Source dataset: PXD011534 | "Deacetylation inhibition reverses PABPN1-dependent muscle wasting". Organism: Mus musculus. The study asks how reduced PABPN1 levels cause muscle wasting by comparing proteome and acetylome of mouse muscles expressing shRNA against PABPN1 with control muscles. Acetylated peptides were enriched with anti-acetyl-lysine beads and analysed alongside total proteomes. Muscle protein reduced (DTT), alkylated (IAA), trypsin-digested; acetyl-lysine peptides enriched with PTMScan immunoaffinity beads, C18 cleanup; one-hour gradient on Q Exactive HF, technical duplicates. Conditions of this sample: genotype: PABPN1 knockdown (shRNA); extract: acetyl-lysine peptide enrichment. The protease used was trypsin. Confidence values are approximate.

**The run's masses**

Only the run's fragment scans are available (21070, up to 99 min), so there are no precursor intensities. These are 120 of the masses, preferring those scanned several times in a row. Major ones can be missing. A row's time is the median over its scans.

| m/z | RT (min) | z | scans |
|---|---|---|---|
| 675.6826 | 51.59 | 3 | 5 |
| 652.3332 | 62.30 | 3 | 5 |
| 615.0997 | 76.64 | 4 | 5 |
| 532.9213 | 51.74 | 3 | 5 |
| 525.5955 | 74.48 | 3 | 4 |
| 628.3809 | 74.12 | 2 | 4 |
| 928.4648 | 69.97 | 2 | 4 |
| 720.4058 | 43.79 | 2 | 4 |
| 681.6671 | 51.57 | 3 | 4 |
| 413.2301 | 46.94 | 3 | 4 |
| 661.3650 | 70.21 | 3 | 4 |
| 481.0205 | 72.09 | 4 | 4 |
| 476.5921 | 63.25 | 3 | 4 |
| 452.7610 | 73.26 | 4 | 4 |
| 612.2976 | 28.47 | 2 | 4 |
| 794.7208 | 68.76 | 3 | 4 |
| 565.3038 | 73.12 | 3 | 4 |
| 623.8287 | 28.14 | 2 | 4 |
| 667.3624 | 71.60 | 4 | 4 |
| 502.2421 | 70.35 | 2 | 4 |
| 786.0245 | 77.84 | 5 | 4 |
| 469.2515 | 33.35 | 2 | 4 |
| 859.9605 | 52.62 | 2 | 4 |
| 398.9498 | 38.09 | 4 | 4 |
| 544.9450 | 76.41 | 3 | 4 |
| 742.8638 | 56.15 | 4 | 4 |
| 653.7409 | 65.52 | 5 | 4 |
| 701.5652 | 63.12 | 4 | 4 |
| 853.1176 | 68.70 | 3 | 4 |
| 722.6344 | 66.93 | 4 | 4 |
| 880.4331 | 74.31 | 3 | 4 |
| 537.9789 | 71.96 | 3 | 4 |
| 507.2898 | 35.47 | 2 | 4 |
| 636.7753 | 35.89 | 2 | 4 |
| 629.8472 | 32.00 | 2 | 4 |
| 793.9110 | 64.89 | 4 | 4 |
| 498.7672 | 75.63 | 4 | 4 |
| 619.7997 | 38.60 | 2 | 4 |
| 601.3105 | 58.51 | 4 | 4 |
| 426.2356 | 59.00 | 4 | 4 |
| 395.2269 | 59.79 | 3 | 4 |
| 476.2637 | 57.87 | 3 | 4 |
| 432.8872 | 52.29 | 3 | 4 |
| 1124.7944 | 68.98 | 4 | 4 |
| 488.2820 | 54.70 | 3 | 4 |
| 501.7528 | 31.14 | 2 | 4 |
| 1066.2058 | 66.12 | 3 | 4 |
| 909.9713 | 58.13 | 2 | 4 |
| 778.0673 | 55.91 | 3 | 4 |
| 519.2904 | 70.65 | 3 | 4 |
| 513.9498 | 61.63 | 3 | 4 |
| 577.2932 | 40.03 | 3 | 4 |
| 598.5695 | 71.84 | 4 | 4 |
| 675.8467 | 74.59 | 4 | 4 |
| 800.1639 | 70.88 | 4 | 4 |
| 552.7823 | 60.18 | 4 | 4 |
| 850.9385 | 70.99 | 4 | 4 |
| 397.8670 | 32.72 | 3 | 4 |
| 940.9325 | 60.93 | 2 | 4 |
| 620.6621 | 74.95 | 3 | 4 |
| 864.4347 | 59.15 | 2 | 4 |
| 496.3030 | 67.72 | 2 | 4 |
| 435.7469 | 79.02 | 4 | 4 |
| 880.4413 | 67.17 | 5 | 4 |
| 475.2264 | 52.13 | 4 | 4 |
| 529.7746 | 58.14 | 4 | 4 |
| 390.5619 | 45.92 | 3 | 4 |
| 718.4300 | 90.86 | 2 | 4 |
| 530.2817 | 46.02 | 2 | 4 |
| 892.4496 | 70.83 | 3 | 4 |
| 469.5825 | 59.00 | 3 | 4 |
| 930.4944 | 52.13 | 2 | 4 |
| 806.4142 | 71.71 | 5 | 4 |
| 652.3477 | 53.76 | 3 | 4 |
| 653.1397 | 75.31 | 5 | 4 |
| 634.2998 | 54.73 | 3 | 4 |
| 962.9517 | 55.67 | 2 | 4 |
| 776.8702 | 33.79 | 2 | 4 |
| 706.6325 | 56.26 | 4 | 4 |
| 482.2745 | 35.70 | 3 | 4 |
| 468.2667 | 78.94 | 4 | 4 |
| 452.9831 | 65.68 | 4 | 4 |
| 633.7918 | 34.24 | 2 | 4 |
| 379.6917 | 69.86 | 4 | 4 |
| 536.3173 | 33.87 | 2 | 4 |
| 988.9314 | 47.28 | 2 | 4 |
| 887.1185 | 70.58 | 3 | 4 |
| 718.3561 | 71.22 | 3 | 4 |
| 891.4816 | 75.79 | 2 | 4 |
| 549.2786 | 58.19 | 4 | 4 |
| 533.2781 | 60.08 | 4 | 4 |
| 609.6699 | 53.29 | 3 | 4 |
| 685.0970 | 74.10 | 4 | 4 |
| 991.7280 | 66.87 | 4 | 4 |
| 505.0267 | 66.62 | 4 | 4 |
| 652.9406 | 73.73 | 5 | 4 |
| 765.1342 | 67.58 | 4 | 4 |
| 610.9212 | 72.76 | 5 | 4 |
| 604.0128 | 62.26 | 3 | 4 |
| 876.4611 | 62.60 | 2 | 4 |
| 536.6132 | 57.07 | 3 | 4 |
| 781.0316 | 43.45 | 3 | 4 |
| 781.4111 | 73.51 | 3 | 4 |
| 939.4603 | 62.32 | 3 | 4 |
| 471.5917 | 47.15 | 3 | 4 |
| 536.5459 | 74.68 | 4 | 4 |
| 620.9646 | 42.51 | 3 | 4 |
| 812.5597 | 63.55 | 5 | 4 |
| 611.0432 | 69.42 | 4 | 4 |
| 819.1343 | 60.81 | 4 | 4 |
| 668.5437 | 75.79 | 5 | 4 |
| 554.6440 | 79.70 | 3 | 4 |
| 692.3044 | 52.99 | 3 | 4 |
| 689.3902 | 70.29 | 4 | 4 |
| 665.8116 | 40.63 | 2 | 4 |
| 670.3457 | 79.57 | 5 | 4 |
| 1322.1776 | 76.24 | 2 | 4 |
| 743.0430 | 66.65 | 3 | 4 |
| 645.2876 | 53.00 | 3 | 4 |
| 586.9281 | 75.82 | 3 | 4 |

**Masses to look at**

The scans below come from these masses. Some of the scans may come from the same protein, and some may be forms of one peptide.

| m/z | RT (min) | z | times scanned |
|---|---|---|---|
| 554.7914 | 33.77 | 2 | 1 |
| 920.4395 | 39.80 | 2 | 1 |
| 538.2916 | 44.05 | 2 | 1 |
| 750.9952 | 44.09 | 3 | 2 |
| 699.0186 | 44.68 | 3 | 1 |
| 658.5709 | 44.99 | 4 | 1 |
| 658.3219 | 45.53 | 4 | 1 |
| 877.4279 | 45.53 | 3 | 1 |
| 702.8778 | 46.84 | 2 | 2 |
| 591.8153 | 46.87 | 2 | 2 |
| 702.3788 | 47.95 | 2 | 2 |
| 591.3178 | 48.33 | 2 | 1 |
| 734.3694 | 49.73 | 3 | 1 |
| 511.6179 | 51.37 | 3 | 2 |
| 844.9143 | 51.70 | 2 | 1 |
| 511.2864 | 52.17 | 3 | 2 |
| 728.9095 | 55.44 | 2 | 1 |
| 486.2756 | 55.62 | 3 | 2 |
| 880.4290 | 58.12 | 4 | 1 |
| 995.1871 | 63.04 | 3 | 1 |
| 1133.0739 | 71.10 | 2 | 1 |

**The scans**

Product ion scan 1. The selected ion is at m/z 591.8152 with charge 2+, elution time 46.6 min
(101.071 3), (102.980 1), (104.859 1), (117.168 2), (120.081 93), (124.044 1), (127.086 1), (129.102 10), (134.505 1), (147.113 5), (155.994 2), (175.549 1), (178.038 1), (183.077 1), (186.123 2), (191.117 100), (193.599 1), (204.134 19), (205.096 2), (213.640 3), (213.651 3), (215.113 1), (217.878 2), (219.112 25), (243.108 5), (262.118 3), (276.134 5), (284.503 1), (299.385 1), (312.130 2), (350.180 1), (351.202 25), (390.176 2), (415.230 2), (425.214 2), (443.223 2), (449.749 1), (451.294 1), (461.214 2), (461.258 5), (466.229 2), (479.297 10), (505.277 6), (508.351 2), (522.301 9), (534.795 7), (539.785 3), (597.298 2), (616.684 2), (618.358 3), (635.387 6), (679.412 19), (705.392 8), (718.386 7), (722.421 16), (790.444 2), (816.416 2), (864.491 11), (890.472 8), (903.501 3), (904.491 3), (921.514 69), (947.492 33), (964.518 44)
Marked peaks: 191.117 a2 | 120.081 Imm-F | 964.518 y9 | 947.492 y9-NH3 | 219.112 b2 | 351.202 y3 | 204.134 y2 | 722.421 y6 | 129.102 y1-H2O | 522.301 y4 | 705.392 y6-NH3 | 890.472 y8-NH3 | 635.387 y5 | 505.277 y4-NH3 | 276.134 b3 | 243.108 internal-GGQ | 147.113 y1 | 262.118 internal-FGG | 618.358 y5-NH3 | 101.071 Imm-Q | 205.096 internal-FG | 186.123 y2-H2O | 390.176 internal-FGGQ | 461.214 b5
Potential peptides:
- AFGGQSLK(carb)FGK [0.90]
Protein: Succinate dehydrogenase [ubiquinone] flavoprotein subunit, mitochondrial (Sdha, Q8K2B3)

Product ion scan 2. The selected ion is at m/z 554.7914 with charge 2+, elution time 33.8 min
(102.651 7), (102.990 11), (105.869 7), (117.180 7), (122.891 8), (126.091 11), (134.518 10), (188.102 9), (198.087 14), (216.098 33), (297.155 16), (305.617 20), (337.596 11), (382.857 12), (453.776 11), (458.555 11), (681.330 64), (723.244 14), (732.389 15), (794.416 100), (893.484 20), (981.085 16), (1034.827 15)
Marked peaks: 794.416 y8 | 681.330 y7 | 216.098 b2 | 893.484 y9 | 297.155 b3-H2O | 198.087 b2-H2O | 188.102 a2
Potential peptides:
- NTVIATGGYGR [0.85]
Protein: Succinate dehydrogenase [ubiquinone] flavoprotein subunit, mitochondrial (Sdha, Q8K2B3)

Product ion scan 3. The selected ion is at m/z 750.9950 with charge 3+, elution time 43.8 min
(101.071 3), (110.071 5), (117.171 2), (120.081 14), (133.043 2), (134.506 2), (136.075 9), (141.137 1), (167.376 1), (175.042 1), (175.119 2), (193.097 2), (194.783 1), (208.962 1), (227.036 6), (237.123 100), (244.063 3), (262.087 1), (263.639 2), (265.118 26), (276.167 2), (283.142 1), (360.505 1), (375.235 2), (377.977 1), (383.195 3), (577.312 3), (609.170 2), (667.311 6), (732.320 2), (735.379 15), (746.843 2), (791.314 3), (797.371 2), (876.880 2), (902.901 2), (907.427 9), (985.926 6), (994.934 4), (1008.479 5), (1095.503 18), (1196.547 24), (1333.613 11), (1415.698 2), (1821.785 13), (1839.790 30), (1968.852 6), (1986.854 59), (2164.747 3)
Marked peaks: 237.123 a2 | 1986.854 y19 | 1839.790 y18 | 265.118 b2 | 1196.547 y12 | 1095.503 y11 | 735.379 y7 | 120.081 Imm-F | 1821.785 y18-H2O | 1333.613 y13 | 136.075 Imm-Y | 907.427 y9 | 667.311 y13++ | 1968.852 y19-H2O | 110.071 Imm-H | 1008.479 y10 | 577.312 y5 | 876.880 y17++ | 175.119 y1 | 276.167 y2 | 133.043 Imm-C(cam) | 375.235 y3 | 262.087 internal-C(cam)T
Potential peptides:
- TYFSC(cam)TSAHTSTGDGTAMVTR [0.99]
Protein: Succinate dehydrogenase [ubiquinone] flavoprotein subunit, mitochondrial (Sdha, Q8K2B3)

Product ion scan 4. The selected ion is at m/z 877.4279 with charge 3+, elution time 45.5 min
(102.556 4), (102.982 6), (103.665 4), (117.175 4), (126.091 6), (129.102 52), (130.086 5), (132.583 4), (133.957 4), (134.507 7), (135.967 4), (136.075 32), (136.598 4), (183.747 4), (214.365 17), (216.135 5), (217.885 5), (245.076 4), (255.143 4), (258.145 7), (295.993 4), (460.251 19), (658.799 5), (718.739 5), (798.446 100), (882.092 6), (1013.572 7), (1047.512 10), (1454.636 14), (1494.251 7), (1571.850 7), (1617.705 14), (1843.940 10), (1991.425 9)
Marked peaks: 798.446 y7 | 129.102 y1-H2O | 136.075 Imm-Y | 460.251 y4 | 1454.636 b11 | 1617.705 b12 | 1047.512 b8 | 1013.572 y9 | 258.145 y2-NH3 | 126.091 Imm-K(ac)-NH3 | 130.086 y1-NH3 | 216.135 internal-SK | 245.076 b2
Potential peptides:
- EDYK(ac)VRVDEYDYSKPIQGQQK [0.90]
Protein: Succinate dehydrogenase [ubiquinone] flavoprotein subunit, mitochondrial (Sdha, Q8K2B3)

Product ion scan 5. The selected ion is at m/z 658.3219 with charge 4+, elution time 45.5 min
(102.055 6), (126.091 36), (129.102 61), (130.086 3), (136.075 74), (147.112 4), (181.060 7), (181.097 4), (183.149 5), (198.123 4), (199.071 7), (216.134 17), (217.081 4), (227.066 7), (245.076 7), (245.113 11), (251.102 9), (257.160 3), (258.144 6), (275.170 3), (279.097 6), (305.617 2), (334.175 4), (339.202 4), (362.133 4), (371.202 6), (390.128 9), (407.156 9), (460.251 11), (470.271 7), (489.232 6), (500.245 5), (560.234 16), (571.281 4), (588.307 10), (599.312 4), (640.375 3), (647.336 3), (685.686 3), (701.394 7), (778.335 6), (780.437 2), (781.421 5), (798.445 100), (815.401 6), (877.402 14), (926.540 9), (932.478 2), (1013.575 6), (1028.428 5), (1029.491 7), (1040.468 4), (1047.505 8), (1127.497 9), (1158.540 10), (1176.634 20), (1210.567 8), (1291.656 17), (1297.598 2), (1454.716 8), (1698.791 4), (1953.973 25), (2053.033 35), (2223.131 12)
Same neutral mass as scan 4, at another charge and at about the same time. Recurring here: scan 4's b2, b8, y4, y7 and y9.
Marked peaks: 798.445 y7 | 136.075 Imm-Y | 129.102 y1-H2O | 126.091 Imm-K(ac)-NH3 | 2053.033 y17 | 1953.973 y16 | 1176.634 y10 | 1291.656 y11 | 216.134 internal-SK | 560.234 b4-H2O | 2223.131 y18 | 460.251 y4 | 588.307 y5 | 1158.540 b9-H2O | 251.102 internal-YS | 926.540 y8 | 390.128 b3-H2O | 1454.716 y12 | 1047.505 b8 | 470.271 internal-VRVD | 227.066 b2-H2O | 701.394 y6 | 1029.491 b8-H2O | 245.076 b2 | 371.202 internal-RVD | 1013.575 y9 | 815.401 b6-H2O | 279.097 internal-DY | 102.055 a1 | 258.144 y2-NH3 | 500.245 internal-RVDE | 781.421 y7-NH3 | 147.112 y1 | 571.281 y5-NH3 | 339.202 internal-PIQ | 334.175 internal-YK(ac) | 198.123 internal-SK-H2O | 217.081 a2 | 1698.791 y14 | 275.170 y2 | 257.160 y2-H2O | 130.086 y1-NH3 | 932.478 b7
Potential peptides:
- EDYK(ac)VRVDEYDYSKPIQGQQK [0.99]
Protein: Succinate dehydrogenase [ubiquinone] flavoprotein subunit, mitochondrial (Sdha, Q8K2B3)

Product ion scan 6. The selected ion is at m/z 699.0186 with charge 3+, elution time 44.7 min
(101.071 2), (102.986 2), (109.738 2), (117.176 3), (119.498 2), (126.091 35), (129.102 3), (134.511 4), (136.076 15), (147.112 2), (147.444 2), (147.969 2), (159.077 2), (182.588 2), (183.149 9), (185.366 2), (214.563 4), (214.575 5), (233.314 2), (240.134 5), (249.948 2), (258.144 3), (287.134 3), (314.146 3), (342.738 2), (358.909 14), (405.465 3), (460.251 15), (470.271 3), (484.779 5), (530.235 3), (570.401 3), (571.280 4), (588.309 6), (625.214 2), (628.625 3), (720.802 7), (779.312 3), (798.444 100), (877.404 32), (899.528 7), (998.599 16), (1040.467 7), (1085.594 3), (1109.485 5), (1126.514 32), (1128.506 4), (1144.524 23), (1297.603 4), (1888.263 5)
Against scan 5, this peptide measures about 535.22 Da lighter. Shared peaks include scan 5's y1, y4, y5 and y7.
Marked peaks: 798.444 y7 | 126.091 Imm-K(ac)-NH3 | 877.404 b7 | 136.076 Imm-Y | 460.251 y4 | 1040.467 b8 | 588.309 y5 | 1109.485 b9-H2O | 484.779 y8++ | 571.280 y5-NH3 | 1297.603 b10 | 470.271 b4 | 258.144 y2-NH3 | 129.102 y1-H2O | 314.146 internal-QGQ | 101.071 Imm-Q | 147.112 y1
Potential peptides:
- VRVDEYDYSK(ac)PIQGQQK [0.99]
Protein: Succinate dehydrogenase [ubiquinone] flavoprotein subunit, mitochondrial (Sdha, Q8K2B3)

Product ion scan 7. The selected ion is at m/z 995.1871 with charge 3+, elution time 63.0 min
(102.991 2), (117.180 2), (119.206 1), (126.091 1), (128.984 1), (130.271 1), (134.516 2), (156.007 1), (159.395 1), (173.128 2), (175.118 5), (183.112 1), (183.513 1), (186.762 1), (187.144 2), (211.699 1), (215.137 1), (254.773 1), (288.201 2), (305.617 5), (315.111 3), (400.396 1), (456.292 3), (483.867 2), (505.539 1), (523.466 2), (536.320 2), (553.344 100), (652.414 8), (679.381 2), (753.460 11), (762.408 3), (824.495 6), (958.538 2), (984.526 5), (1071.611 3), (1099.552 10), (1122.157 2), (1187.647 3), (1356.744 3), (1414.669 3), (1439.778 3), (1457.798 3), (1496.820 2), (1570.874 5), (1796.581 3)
Marked peaks: 553.344 y5 | 753.460 y7 | 1099.552 y10 | 652.414 y6 | 824.495 y8 | 1570.874 b13 | 175.118 y1 | 984.526 y9 | 1457.798 b12 | 1356.744 b11 | 762.408 b6 | 1439.778 b12-H2O | 456.292 y4 | 1071.611 b9 | 958.538 b8 | 536.320 b9++ | 187.144 internal-TL-CO | 288.201 y2 | 173.128 a2 | 183.112 b2-H2O | 126.091 Imm-K(ac)-NH3 | 215.137 internal-TL
Potential peptides:
- VTLEYRPVIDK(ac)TLNEADC(cam)ATVPPAIR [0.99]
Protein: Succinate dehydrogenase [ubiquinone] flavoprotein subunit, mitochondrial (Sdha, Q8K2B3)

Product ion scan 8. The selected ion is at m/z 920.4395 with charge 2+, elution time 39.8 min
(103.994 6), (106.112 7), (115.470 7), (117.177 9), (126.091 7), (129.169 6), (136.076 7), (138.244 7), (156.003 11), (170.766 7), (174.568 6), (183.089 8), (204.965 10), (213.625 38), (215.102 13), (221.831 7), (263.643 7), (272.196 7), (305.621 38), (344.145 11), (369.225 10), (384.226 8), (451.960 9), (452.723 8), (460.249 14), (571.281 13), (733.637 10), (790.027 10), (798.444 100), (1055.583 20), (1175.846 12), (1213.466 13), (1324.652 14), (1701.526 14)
Against scan 6, this peptide measures about 255.17 Da lighter. The peaks in common include scan 6's y4 and y7. Shifted by that mass: scan 6's b4 to 215.102 (b2 here).
Marked peaks: 798.444 y7 | 1055.583 y9 | 460.249 y4 | 571.281 y5-NH3 | 215.102 b2 | 344.145 b3 | 136.076 Imm-Y | 126.091 Imm-K(ac)-NH3
Potential peptides:
- VDEYDYSK(ac)PIQGQQK [0.90]
Protein: Succinate dehydrogenase [ubiquinone] flavoprotein subunit, mitochondrial (Sdha, Q8K2B3)

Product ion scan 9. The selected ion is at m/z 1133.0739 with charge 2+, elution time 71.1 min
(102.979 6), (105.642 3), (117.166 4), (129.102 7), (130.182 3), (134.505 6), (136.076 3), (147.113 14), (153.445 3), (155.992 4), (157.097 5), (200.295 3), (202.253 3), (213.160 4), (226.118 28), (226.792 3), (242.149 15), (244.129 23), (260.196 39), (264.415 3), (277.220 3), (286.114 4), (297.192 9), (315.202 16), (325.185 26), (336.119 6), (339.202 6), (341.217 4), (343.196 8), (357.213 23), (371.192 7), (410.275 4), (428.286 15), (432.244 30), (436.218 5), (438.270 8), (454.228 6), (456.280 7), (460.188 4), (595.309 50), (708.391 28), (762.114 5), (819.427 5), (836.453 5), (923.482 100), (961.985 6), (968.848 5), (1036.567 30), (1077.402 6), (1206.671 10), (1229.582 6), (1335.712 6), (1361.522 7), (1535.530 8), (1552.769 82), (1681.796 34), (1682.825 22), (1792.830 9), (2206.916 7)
Marked peaks: 923.482 y8 | 1552.769 y13 | 595.309 y5 | 260.196 y2 | 1681.796 y14 | 1036.567 y9 | 432.244 y4 | 708.391 y6 | 226.118 b3-H2O | 325.185 b4-H2O | 357.213 y3-H2O | 244.129 b3 | 315.202 a4 | 428.286 a5 | 242.149 internal-LQ | 147.113 y1 | 1206.671 y10 | 1792.830 y15-NH3 | 438.270 b5-H2O | 343.196 b4 | 371.192 internal-LQE | 456.280 b5 | 129.102 a2 | 1229.582 b11 | 961.985 y16++ | 1335.712 y11 | 336.119 internal-YGD | 836.453 y7 | 819.427 y7-NH3 | 157.097 b2 | 213.160 internal-VL | 460.188 internal-C(cam)EK(ac) | 341.217 internal-VLQ | 136.076 Imm-Y
Potential peptides:
- VGSVLQEGC(cam)EK(ac)ISQLYGDLK [0.99]
Protein: Succinate dehydrogenase [ubiquinone] flavoprotein subunit, mitochondrial (Sdha, Q8K2B3)

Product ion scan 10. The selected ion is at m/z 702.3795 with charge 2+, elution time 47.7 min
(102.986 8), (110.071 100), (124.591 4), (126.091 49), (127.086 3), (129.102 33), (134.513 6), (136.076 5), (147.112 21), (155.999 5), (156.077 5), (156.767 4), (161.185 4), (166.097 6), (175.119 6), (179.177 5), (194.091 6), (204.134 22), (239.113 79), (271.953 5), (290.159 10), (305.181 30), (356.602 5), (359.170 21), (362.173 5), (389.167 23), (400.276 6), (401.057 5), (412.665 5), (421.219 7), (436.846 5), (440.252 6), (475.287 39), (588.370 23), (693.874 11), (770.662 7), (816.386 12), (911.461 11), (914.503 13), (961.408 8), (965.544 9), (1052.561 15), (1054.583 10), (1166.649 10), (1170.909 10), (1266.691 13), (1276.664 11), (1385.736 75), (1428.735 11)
Marked peaks: 110.071 Imm-H | 239.113 b2 | 126.091 Imm-K(ac)-NH3 | 475.287 y4 | 129.102 y1-H2O | 305.181 y3 | 588.370 y5 | 204.134 y2 | 147.112 y1 | 1052.561 y9 | 1266.691 y11 | 816.386 b7 | 911.461 b8-H2O | 421.219 b4-H2O | 136.076 Imm-Y
Potential peptides:
- HTLSYVDIK(ac)TGK [0.99]
Protein: Succinate dehydrogenase [ubiquinone] flavoprotein subunit, mitochondrial (Sdha, Q8K2B3)

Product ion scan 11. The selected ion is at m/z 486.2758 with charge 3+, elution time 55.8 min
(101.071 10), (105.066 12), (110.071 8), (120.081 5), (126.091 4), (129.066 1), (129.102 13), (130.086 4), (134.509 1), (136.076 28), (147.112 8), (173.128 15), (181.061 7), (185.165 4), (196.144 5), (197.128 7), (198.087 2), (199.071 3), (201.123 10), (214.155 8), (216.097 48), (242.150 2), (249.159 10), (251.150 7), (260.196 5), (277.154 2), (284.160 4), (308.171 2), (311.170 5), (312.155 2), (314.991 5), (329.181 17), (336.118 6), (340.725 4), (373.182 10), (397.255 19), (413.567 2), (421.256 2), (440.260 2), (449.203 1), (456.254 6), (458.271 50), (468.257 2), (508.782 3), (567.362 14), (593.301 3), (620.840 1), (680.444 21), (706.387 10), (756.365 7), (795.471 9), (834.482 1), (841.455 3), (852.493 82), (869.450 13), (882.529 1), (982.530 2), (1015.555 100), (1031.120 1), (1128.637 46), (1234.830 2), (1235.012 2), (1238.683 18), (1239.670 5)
Marked peaks: 1015.555 y8 | 852.493 y7 | 216.097 internal-SQ | 1128.637 y9 | 136.076 Imm-Y | 680.444 y5 | 397.255 y3 | 1238.683 y10-H2O | 329.181 b3 | 173.128 a2 | 567.362 y4 | 129.102 y1-H2O | 201.123 b2 | 249.159 internal-LY-CO | 101.071 Imm-Q | 795.471 y6 | 110.071 Imm-H | 147.112 y1 | 214.155 internal-QL-CO | 251.150 internal-HL | 336.118 internal-YGD | 260.196 y2 | 311.170 b3-H2O | 1239.670 y10-NH3 | 130.086 y1-NH3 | 340.725 y5++ | 126.091 Imm-K(ac)-NH3 | 312.155 b3-NH3 | 277.154 internal-LY | 242.150 internal-QL | 198.087 internal-SQ-H2O | 308.171 internal-K(ac)H | 421.256 internal-LK(ac)H | 834.482 y7-H2O | 449.203 internal-LYGD
Potential peptides:
- ISQLYGDLK(ac)HLK [0.99]
Protein: Succinate dehydrogenase [ubiquinone] flavoprotein subunit, mitochondrial (Sdha, Q8K2B3)

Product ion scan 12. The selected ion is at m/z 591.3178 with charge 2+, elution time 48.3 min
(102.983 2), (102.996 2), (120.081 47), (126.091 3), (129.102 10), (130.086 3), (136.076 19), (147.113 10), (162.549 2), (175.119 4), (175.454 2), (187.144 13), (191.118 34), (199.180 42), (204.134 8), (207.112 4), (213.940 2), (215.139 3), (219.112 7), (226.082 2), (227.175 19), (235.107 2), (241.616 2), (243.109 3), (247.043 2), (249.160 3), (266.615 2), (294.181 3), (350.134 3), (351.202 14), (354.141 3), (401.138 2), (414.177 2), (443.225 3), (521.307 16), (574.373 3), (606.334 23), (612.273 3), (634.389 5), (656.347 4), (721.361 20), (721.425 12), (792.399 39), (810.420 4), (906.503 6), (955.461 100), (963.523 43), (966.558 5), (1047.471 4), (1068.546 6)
Against scan 1, this peptide measures about 0.99 Da lighter. Shared peaks include scan 1's b2, y1, y2 and y3. Moved by the same mass: scan 1's y4 to 521.307, y5 to 634.389, y6 to 721.425, y9 to 963.523.
Marked peaks: 120.081 Imm-F | 963.523 y9 | 191.118 a2 | 521.307 y4 | 351.202 y3 | 721.425 y6 | 129.102 y1-H2O | 147.113 y1 | 204.134 y2 | 219.112 b2 | 906.503 y8 | 634.389 y5 | 126.091 Imm-K(ac)-NH3 | 130.086 y1-NH3 | 243.109 internal-GGQ
Potential peptides:
- AFGGQSLK(ac)FGK [0.99]
Protein: Succinate dehydrogenase [ubiquinone] flavoprotein subunit, mitochondrial (Sdha, Q8K2B3)

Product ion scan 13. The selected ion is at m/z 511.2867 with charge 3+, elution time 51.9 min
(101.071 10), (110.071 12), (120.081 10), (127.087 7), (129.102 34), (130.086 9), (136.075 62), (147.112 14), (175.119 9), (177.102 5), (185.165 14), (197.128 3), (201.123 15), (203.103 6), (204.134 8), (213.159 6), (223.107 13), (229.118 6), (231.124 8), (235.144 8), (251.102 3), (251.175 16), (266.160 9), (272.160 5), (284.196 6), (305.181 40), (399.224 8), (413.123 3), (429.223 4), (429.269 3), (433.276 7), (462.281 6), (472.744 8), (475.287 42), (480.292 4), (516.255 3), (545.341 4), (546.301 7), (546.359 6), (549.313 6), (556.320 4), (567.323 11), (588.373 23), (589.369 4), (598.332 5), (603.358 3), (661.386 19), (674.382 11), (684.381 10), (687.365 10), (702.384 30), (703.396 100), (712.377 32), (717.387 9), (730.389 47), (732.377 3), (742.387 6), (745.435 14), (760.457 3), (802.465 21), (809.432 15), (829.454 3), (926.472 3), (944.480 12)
Compared with scan 10, this peptide measures about 128.09 Da heavier. Shared peaks include that scan's y1, y2, y3, y4 and y5. Moved by the same mass: that scan's b7 to 944.480 (b8 here).
Marked peaks: 703.396 y6 | 136.075 Imm-Y | 730.389 b6 | 475.287 y4 | 305.181 y3 | 129.102 y1-H2O | 712.377 b6-H2O | 702.384 y12++ | 588.373 y5 | 802.465 y7 | 201.123 internal-LS | 147.112 y1 | 223.107 internal-SY-CO | 110.071 Imm-H | 944.480 b8 | 567.323 b5 | 130.086 y1-NH3 | 266.160 b2 | 204.134 y2 | 399.224 internal-DIK(ac) | 472.744 b8++ | 549.313 b5-H2O | 284.196 internal-IK(ac) | 462.281 b4-H2O | 229.118 internal-DI | 272.160 internal-K(ac)T | 480.292 b4 | 829.454 b7 | 251.102 internal-SY | 926.472 b8-H2O
Potential peptides:
- KHTLSYVDIK(ac)TGK [0.99]
Protein: Succinate dehydrogenase [ubiquinone] flavoprotein subunit, mitochondrial (Sdha, Q8K2B3)

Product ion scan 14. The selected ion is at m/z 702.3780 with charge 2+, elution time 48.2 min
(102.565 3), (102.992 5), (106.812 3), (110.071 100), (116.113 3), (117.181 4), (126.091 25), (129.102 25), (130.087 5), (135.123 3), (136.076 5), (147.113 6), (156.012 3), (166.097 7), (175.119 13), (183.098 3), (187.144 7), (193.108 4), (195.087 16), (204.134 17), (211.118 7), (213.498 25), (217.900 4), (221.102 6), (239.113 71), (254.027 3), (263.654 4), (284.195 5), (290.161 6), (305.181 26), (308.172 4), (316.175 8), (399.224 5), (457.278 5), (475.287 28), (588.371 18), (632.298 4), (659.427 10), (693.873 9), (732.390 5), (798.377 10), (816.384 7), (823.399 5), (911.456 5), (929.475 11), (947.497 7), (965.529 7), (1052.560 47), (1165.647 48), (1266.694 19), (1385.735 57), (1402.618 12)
Same precursor as scan 10 and at about the same time. The peaks in common include that scan's b7, y1, y2, y3, y4, y5, y9 and y11.
Marked peaks: 110.071 Imm-H | 239.113 b2 | 1165.647 y10 | 1052.560 y9 | 475.287 y4 | 305.181 y3 | 129.102 y1-H2O | 126.091 Imm-K(ac)-NH3 | 1266.694 y11 | 588.371 y5 | 204.134 y2 | 929.475 b8 | 798.377 b7-H2O | 965.529 y8 | 816.384 b7 | 211.118 a2 | 147.113 y1 | 221.102 b2-H2O | 399.224 internal-DIK(ac) | 136.076 Imm-Y | 911.456 b8-H2O | 284.195 internal-IK(ac) | 457.278 y4-H2O | 130.087 y1-NH3
Potential peptides:
- HTLSYVDIK(ac)TGK [0.99]
Protein: Succinate dehydrogenase [ubiquinone] flavoprotein subunit, mitochondrial (Sdha, Q8K2B3)

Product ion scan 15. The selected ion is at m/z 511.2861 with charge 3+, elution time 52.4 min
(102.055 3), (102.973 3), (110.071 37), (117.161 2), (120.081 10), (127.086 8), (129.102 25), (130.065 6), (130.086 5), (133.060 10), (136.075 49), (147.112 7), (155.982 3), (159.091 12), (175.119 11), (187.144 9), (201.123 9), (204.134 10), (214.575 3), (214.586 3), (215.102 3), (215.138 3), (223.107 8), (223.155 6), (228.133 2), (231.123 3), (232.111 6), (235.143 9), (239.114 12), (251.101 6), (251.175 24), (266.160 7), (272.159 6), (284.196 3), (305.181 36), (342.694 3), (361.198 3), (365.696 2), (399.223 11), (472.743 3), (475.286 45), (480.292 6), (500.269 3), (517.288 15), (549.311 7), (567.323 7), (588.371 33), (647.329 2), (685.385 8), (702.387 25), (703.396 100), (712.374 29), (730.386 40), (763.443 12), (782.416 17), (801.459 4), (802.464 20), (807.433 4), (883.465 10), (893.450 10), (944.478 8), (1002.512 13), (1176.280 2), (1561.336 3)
Same precursor as scan 13 and at about the same time. Shared peaks include scan 13's b8++, y1, y2, y3, y4, y5, y6 and y7.
Marked peaks: 703.396 y6 | 136.075 Imm-Y | 475.286 y4 | 730.386 b6 | 110.071 Imm-H | 305.181 y3 | 588.371 y5 | 712.374 b6-H2O | 129.102 y1-H2O | 702.387 a6 | 802.464 y7 | 239.114 internal-HT | 399.223 internal-DIK(ac) | 204.134 y2 | 201.123 internal-LS | 187.144 internal-TL-CO | 223.107 internal-SY-CO | 685.385 y6-H2O | 944.478 b8 | 147.112 y1 | 549.311 b5-H2O | 567.323 b5 | 266.160 b2 | 272.159 internal-K(ac)T | 480.292 b4 | 251.101 internal-SY | 130.086 y1-NH3 | 215.138 internal-TL | 284.196 internal-IK(ac) | 500.269 internal-DIK(ac)T | 215.102 internal-VD | 472.743 b8++ | 365.696 b6++
Potential peptides:
- KHTLSYVDIK(ac)TGK [0.99]
Protein: Succinate dehydrogenase [ubiquinone] flavoprotein subunit, mitochondrial (Sdha, Q8K2B3)

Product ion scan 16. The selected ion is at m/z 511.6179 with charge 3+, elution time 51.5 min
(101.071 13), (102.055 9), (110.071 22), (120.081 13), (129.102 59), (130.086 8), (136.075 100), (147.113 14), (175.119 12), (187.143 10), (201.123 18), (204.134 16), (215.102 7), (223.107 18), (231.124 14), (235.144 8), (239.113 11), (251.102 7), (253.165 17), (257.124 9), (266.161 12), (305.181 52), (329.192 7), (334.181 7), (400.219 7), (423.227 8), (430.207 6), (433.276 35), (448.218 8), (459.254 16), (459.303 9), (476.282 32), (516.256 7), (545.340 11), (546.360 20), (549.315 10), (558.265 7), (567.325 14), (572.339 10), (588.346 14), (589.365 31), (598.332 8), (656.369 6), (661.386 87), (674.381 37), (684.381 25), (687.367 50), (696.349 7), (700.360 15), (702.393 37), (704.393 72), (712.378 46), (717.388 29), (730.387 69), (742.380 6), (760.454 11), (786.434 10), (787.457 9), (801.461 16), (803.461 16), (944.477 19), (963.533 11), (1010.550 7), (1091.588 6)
Compared with scan 13, this peptide measures about 0.99 Da heavier. The peaks in common include scan 13's b2, b5, b6, b8, y1, y2 and y3. Moved by the same mass: scan 13's y4 to 476.282, y5 to 589.365, y6 to 704.393, y7 to 803.461.
Marked peaks: 136.075 Imm-Y | 704.393 y6 | 730.387 b6 | 129.102 y1-H2O | 305.181 y3 | 687.367 y6-NH3 | 712.378 b6-H2O | 702.393 a6 | 476.282 y4 | 589.365 y5 | 110.071 Imm-H | 944.477 b8 | 223.107 internal-SY-CO | 201.123 internal-LS | 204.134 y2 | 803.461 y7 | 459.254 y4-NH3 | 147.113 y1 | 567.325 b5 | 266.161 b2 | 239.113 internal-HT | 549.315 b5-H2O | 786.434 y7-NH3 | 572.339 y5-NH3 | 130.086 y1-NH3 | 400.219 internal-DIK(carb) | 251.102 internal-SY | 215.102 internal-VD
Potential peptides:
- KHTLSYVDIK(carb)TGK [0.90]
Protein: Succinate dehydrogenase [ubiquinone] flavoprotein subunit, mitochondrial (Sdha, Q8K2B3)

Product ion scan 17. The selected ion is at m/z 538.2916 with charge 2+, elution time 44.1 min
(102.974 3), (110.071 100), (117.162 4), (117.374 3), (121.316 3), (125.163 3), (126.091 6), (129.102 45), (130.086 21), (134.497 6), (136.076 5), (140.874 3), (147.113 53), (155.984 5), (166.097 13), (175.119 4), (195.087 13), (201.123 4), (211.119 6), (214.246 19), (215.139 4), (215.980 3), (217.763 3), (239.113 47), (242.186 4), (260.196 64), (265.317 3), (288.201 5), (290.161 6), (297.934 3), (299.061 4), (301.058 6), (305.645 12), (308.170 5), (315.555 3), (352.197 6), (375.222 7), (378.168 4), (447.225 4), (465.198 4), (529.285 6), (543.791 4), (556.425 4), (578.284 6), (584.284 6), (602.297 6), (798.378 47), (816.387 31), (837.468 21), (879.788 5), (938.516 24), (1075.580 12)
Compared with scan 14, this peptide measures about 328.17 Da lighter. The peaks in common include that scan's b2, b7 and y1. Moved by the same mass: that scan's y5 to 260.196 (y2 here), y10 to 837.468 (y7 here), y11 to 938.516 (y8 here).
Marked peaks: 110.071 Imm-H | 260.196 y2 | 147.113 y1 | 798.378 b7-H2O | 239.113 b2 | 129.102 y1-H2O | 816.387 b7 | 938.516 y8 | 837.468 y7 | 130.086 y1-NH3 | 1075.580 prec | 375.222 y3 | 352.197 b3 | 529.285 prec-H2O++ | 584.284 b5-H2O | 211.119 a2 | 602.297 b5 | 136.076 Imm-Y | 465.198 internal-SYVD | 242.186 y2-H2O | 215.139 internal-TL | 201.123 internal-LS
Potential peptides:
- HTLSYVDIK [0.99]
Protein: Succinate dehydrogenase [ubiquinone] flavoprotein subunit, mitochondrial (Sdha, Q8K2B3)

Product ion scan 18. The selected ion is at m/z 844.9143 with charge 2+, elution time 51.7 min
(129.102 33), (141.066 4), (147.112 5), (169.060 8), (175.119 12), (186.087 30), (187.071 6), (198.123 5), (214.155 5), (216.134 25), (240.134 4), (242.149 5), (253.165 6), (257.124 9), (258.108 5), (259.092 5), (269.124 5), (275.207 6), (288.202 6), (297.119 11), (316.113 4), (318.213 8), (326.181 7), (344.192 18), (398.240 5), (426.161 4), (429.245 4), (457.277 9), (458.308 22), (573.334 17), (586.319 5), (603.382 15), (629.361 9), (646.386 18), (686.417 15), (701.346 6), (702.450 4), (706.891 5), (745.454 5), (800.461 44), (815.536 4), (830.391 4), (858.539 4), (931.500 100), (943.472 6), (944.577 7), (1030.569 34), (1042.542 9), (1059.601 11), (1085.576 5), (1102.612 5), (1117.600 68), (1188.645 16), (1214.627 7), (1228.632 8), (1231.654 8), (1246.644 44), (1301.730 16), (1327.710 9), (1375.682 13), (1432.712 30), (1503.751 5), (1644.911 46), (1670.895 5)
Marked peaks: 931.500 y7 | 1117.600 y9 | 800.461 y6 | 1246.644 y10 | 1030.569 y8 | 186.087 b2 | 1432.712 y12 | 458.308 y3 | 573.334 y4 | 686.417 y5 | 1375.682 y11 | 175.119 y1 | 297.119 b4-NH3 | 257.124 b3 | 169.060 b2-NH3 | 1228.632 y10-H2O | 288.202 y2 | 187.071 internal-GE | 258.108 internal-AGE | 259.092 internal-EE | 1503.751 y13 | 426.161 b5-NH3 | 316.113 internal-GEE
Potential peptides:
- ANAGEESVMNLDK(ac)LR [0.99]
Protein: Succinate dehydrogenase [ubiquinone] flavoprotein subunit, mitochondrial (Sdha, Q8K2B3)

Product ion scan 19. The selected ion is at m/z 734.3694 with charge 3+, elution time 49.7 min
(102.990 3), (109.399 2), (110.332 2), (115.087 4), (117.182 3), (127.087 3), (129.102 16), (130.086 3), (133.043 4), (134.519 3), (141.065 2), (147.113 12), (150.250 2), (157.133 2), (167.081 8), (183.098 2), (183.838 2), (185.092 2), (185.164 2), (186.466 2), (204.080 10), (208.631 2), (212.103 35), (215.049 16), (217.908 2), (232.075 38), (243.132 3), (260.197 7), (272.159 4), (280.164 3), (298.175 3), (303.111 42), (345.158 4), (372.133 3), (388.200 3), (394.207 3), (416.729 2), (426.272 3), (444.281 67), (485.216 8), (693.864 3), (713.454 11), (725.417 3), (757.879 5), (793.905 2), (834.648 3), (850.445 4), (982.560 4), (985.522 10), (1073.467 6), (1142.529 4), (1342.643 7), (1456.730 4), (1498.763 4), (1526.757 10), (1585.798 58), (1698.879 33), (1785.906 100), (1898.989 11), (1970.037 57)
Marked peaks: 1785.906 y16 | 444.281 y4 | 1585.798 y14 | 1970.037 y18 | 303.111 b3 | 232.075 b2 | 1698.879 y15 | 129.102 y1-H2O | 147.113 y1 | 1898.989 y17 | 713.454 y6 | 204.080 a2 | 985.522 y18++ | 167.081 internal-PS-H2O | 485.216 b5-H2O | 260.197 y2 | 757.879 y13++ | 133.043 Imm-C(cam) | 345.158 internal-C(cam)AL | 982.560 y9 | 272.159 internal-ALS | 130.086 y1-NH3 | 426.272 y4-H2O | 280.164 internal-PSI-H2O | 298.175 internal-PSI | 185.092 internal-PS
Potential peptides:
- AC(cam)ALSIAESC(cam)RPGDK(ac)VPSIK [0.99]
Protein: Succinate dehydrogenase [ubiquinone] flavoprotein subunit, mitochondrial (Sdha, Q8K2B3)

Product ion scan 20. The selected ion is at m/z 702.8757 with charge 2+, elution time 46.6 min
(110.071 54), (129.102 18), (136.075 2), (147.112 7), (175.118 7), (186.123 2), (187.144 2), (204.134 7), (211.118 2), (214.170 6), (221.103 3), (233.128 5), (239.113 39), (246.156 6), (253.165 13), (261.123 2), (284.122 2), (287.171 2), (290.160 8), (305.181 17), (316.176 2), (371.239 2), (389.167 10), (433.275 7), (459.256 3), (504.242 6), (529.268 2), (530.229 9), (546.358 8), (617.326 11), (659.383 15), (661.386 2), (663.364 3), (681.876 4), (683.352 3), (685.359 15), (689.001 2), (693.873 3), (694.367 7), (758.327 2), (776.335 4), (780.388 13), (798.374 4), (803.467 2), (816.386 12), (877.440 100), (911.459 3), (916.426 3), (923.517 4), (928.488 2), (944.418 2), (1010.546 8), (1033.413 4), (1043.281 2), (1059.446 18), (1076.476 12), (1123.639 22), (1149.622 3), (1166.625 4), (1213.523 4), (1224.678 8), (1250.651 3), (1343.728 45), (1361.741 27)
Marked peaks: no assignments
Potential peptides: no reliable match

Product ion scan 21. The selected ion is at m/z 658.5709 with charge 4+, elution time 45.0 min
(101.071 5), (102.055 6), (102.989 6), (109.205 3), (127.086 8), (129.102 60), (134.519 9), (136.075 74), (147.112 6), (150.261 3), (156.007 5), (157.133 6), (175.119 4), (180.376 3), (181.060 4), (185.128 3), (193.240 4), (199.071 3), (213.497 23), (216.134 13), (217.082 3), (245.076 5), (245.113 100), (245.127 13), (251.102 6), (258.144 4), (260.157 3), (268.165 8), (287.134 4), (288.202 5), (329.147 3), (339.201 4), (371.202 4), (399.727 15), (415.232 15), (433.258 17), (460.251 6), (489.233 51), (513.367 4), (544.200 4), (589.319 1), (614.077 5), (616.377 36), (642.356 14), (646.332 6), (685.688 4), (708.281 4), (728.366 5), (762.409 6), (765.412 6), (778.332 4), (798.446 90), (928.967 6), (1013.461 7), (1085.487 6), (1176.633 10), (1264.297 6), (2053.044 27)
Marked peaks: 798.446 y7 | 136.075 Imm-Y | 129.102 y1-H2O | 2053.044 y17 | 399.727 y7++ | 1176.633 y10 | 147.112 y1 | 102.055 a1 | 460.251 y4 | 646.332 y11++ | 245.076 b2 | 101.071 Imm-Q | 258.144 y2-NH3 | 371.202 internal-RVD | 339.201 internal-PIQ | 217.082 a2
Potential peptides:
- EDYK(ac)VRVDEYDYSKPIQGQQK at M+1 [0.90]
Protein: Succinate dehydrogenase [ubiquinone] flavoprotein subunit, mitochondrial (Sdha, Q8K2B3)

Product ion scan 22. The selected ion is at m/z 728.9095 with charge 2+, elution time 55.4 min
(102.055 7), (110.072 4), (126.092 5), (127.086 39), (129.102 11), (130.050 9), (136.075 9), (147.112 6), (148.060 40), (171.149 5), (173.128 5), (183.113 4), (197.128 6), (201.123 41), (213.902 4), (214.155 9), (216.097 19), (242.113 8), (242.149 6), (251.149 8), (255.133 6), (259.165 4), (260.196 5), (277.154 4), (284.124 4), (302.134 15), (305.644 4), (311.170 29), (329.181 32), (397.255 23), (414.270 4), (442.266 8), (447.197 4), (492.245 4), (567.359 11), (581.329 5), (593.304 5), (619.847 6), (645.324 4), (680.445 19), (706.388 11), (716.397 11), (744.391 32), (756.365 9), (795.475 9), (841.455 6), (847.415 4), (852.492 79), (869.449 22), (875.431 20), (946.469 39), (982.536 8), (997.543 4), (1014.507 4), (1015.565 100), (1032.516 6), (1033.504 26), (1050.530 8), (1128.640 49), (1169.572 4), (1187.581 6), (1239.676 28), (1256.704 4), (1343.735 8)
Same neutral mass as scan 11, in a different charge state and at about the same time. Shared peaks include that scan's y2, y3, y4, y5, y6, y7, y8 and y9.
Marked peaks: 1015.565 y8 | 852.492 y7 | 1128.640 y9 | 201.123 b2 | 329.181 b3 | 311.170 b3-H2O | 1239.676 y10-NH3 | 397.255 y3 | 680.445 y5 | 216.097 internal-SQ | 567.359 y4 | 129.102 y1-H2O | 136.075 Imm-Y | 795.475 y6 | 214.155 internal-QL-CO | 1343.735 y11 | 442.266 b4 | 251.149 internal-HL | 619.847 y10-H2O++ | 242.149 internal-QL | 147.112 y1 | 260.196 y2 | 126.092 Imm-K(ac)-NH3 | 173.128 a2 | 1256.704 y10 | 997.543 y8-H2O | 183.113 b2-H2O | 645.324 b6-NH3 | 414.270 a4 | 492.245 internal-SQLY | 277.154 internal-LY | 110.072 Imm-H
Potential peptides:
- ISQLYGDLK(ac)HLK [0.99]
Protein: Succinate dehydrogenase [ubiquinone] flavoprotein subunit, mitochondrial (Sdha, Q8K2B3)

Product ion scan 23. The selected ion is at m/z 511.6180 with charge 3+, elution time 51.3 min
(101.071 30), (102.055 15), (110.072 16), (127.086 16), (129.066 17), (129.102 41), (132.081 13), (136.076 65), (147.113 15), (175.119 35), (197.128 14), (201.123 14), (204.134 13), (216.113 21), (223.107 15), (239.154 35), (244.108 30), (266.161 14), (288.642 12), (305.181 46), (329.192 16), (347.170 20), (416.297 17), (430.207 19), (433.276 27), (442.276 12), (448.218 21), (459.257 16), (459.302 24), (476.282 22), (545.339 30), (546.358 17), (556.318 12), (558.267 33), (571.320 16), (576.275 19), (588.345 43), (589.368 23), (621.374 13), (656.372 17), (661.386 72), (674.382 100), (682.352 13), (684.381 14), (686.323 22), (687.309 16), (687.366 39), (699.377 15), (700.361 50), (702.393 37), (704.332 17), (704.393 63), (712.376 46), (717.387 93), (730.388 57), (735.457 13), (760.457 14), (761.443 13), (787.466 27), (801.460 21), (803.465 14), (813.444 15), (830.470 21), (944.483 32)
Same precursor as scan 16 and at about the same time. Recurring here: scan 16's b8, y1, y2, y3, y4, y5, y6 and y7.
Marked peaks: 136.076 Imm-Y | 704.393 y6 | 730.388 b6 | 305.181 y3 | 712.376 b6-H2O | 129.102 y1-H2O | 687.366 y6-NH3 | 702.393 a6 | 944.483 b8 | 589.368 y5 | 476.282 y4 | 459.257 y4-NH3 | 110.072 Imm-H | 147.113 y1 | 803.465 y7 | 266.161 b2 | 204.134 y2
Potential peptides:
- KHTLSYVDIK(carb)TGK [0.90]
Protein: Succinate dehydrogenase [ubiquinone] flavoprotein subunit, mitochondrial (Sdha, Q8K2B3)

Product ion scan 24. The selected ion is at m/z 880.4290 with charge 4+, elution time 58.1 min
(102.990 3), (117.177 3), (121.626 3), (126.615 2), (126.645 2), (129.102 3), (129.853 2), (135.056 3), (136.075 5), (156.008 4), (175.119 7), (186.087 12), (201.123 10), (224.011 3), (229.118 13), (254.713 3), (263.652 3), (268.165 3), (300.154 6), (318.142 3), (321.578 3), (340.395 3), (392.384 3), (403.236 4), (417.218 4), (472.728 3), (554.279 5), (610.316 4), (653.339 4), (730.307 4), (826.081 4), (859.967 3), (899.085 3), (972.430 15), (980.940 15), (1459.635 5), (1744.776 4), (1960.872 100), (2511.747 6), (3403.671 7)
Marked peaks: 1960.872 y19 | 980.940 y19++ | 972.430 y19-NH3++ | 186.087 b2 | 175.119 y1 | 554.279 y5 | 136.075 Imm-Y | 653.339 y6 | 417.218 y4 | 730.307 y14++ | 268.165 internal-PGL
Potential peptides:
- GQVLK(ac)HVNGQDQIVPGLYAC(cam)GEAAC(cam)ASVHGANR [0.60]
Protein: Succinate dehydrogenase [ubiquinone] flavoprotein subunit, mitochondrial (Sdha, Q8K2B3), if the peptide is right

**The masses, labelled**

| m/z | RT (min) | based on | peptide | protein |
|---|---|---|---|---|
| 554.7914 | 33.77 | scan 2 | NTVIATGGYGR | Sdha |
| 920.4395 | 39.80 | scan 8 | VDEYDYSK(ac)PIQGQQK | Sdha |
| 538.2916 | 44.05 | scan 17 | HTLSYVDIK | Sdha |
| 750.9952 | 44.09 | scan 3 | TYFSC(cam)TSAHTSTGDGTAMVTR | Sdha |
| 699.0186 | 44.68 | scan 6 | VRVDEYDYSK(ac)PIQGQQK | Sdha |
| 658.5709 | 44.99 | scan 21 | EDYK(ac)VRVDEYDYSKPIQGQQK at M+1 | Sdha |
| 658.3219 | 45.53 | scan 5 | EDYK(ac)VRVDEYDYSKPIQGQQK | Sdha |
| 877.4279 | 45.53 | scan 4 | EDYK(ac)VRVDEYDYSKPIQGQQK | Sdha |
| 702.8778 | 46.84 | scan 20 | not assigned | - |
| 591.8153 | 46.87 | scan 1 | AFGGQSLK(carb)FGK | Sdha |
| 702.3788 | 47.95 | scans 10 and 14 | HTLSYVDIK(ac)TGK | Sdha |
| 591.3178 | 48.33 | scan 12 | AFGGQSLK(ac)FGK | Sdha |
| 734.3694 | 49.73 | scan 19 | AC(cam)ALSIAESC(cam)RPGDK(ac)VPSIK | Sdha |
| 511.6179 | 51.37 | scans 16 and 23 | KHTLSYVDIK(carb)TGK | Sdha |
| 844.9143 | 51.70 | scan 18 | ANAGEESVMNLDK(ac)LR | Sdha |
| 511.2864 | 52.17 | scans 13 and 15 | KHTLSYVDIK(ac)TGK | Sdha |
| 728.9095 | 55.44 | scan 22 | ISQLYGDLK(ac)HLK | Sdha |
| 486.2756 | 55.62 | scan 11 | ISQLYGDLK(ac)HLK | Sdha |
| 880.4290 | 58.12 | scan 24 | GQVLK(ac)HVNGQDQIVPGLYAC(cam)GEAAC(cam)ASVHGANR (uncertain) | Sdha, if the peptide is right |
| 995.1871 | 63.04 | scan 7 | VTLEYRPVIDK(ac)TLNEADC(cam)ATVPPAIR | Sdha |
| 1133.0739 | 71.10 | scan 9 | VGSVLQEGC(cam)EK(ac)ISQLYGDLK | Sdha |

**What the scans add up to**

- Scans 1, 2, 3, 4, 5, 6, 7, 8, 9, 10, 11, 12, 13, 14, 15, 16, 17, 18, 19, 21, 22 and 23: 14 peptides of Succinate dehydrogenase [ubiquinone] flavoprotein subunit, mitochondrial (Sdha, Q8K2B3). These scans cover residues 172-182, 251-282, 466-500, 528-550, 595-615 and 624-662 of its 664 residues. Scan 24 may belong here too.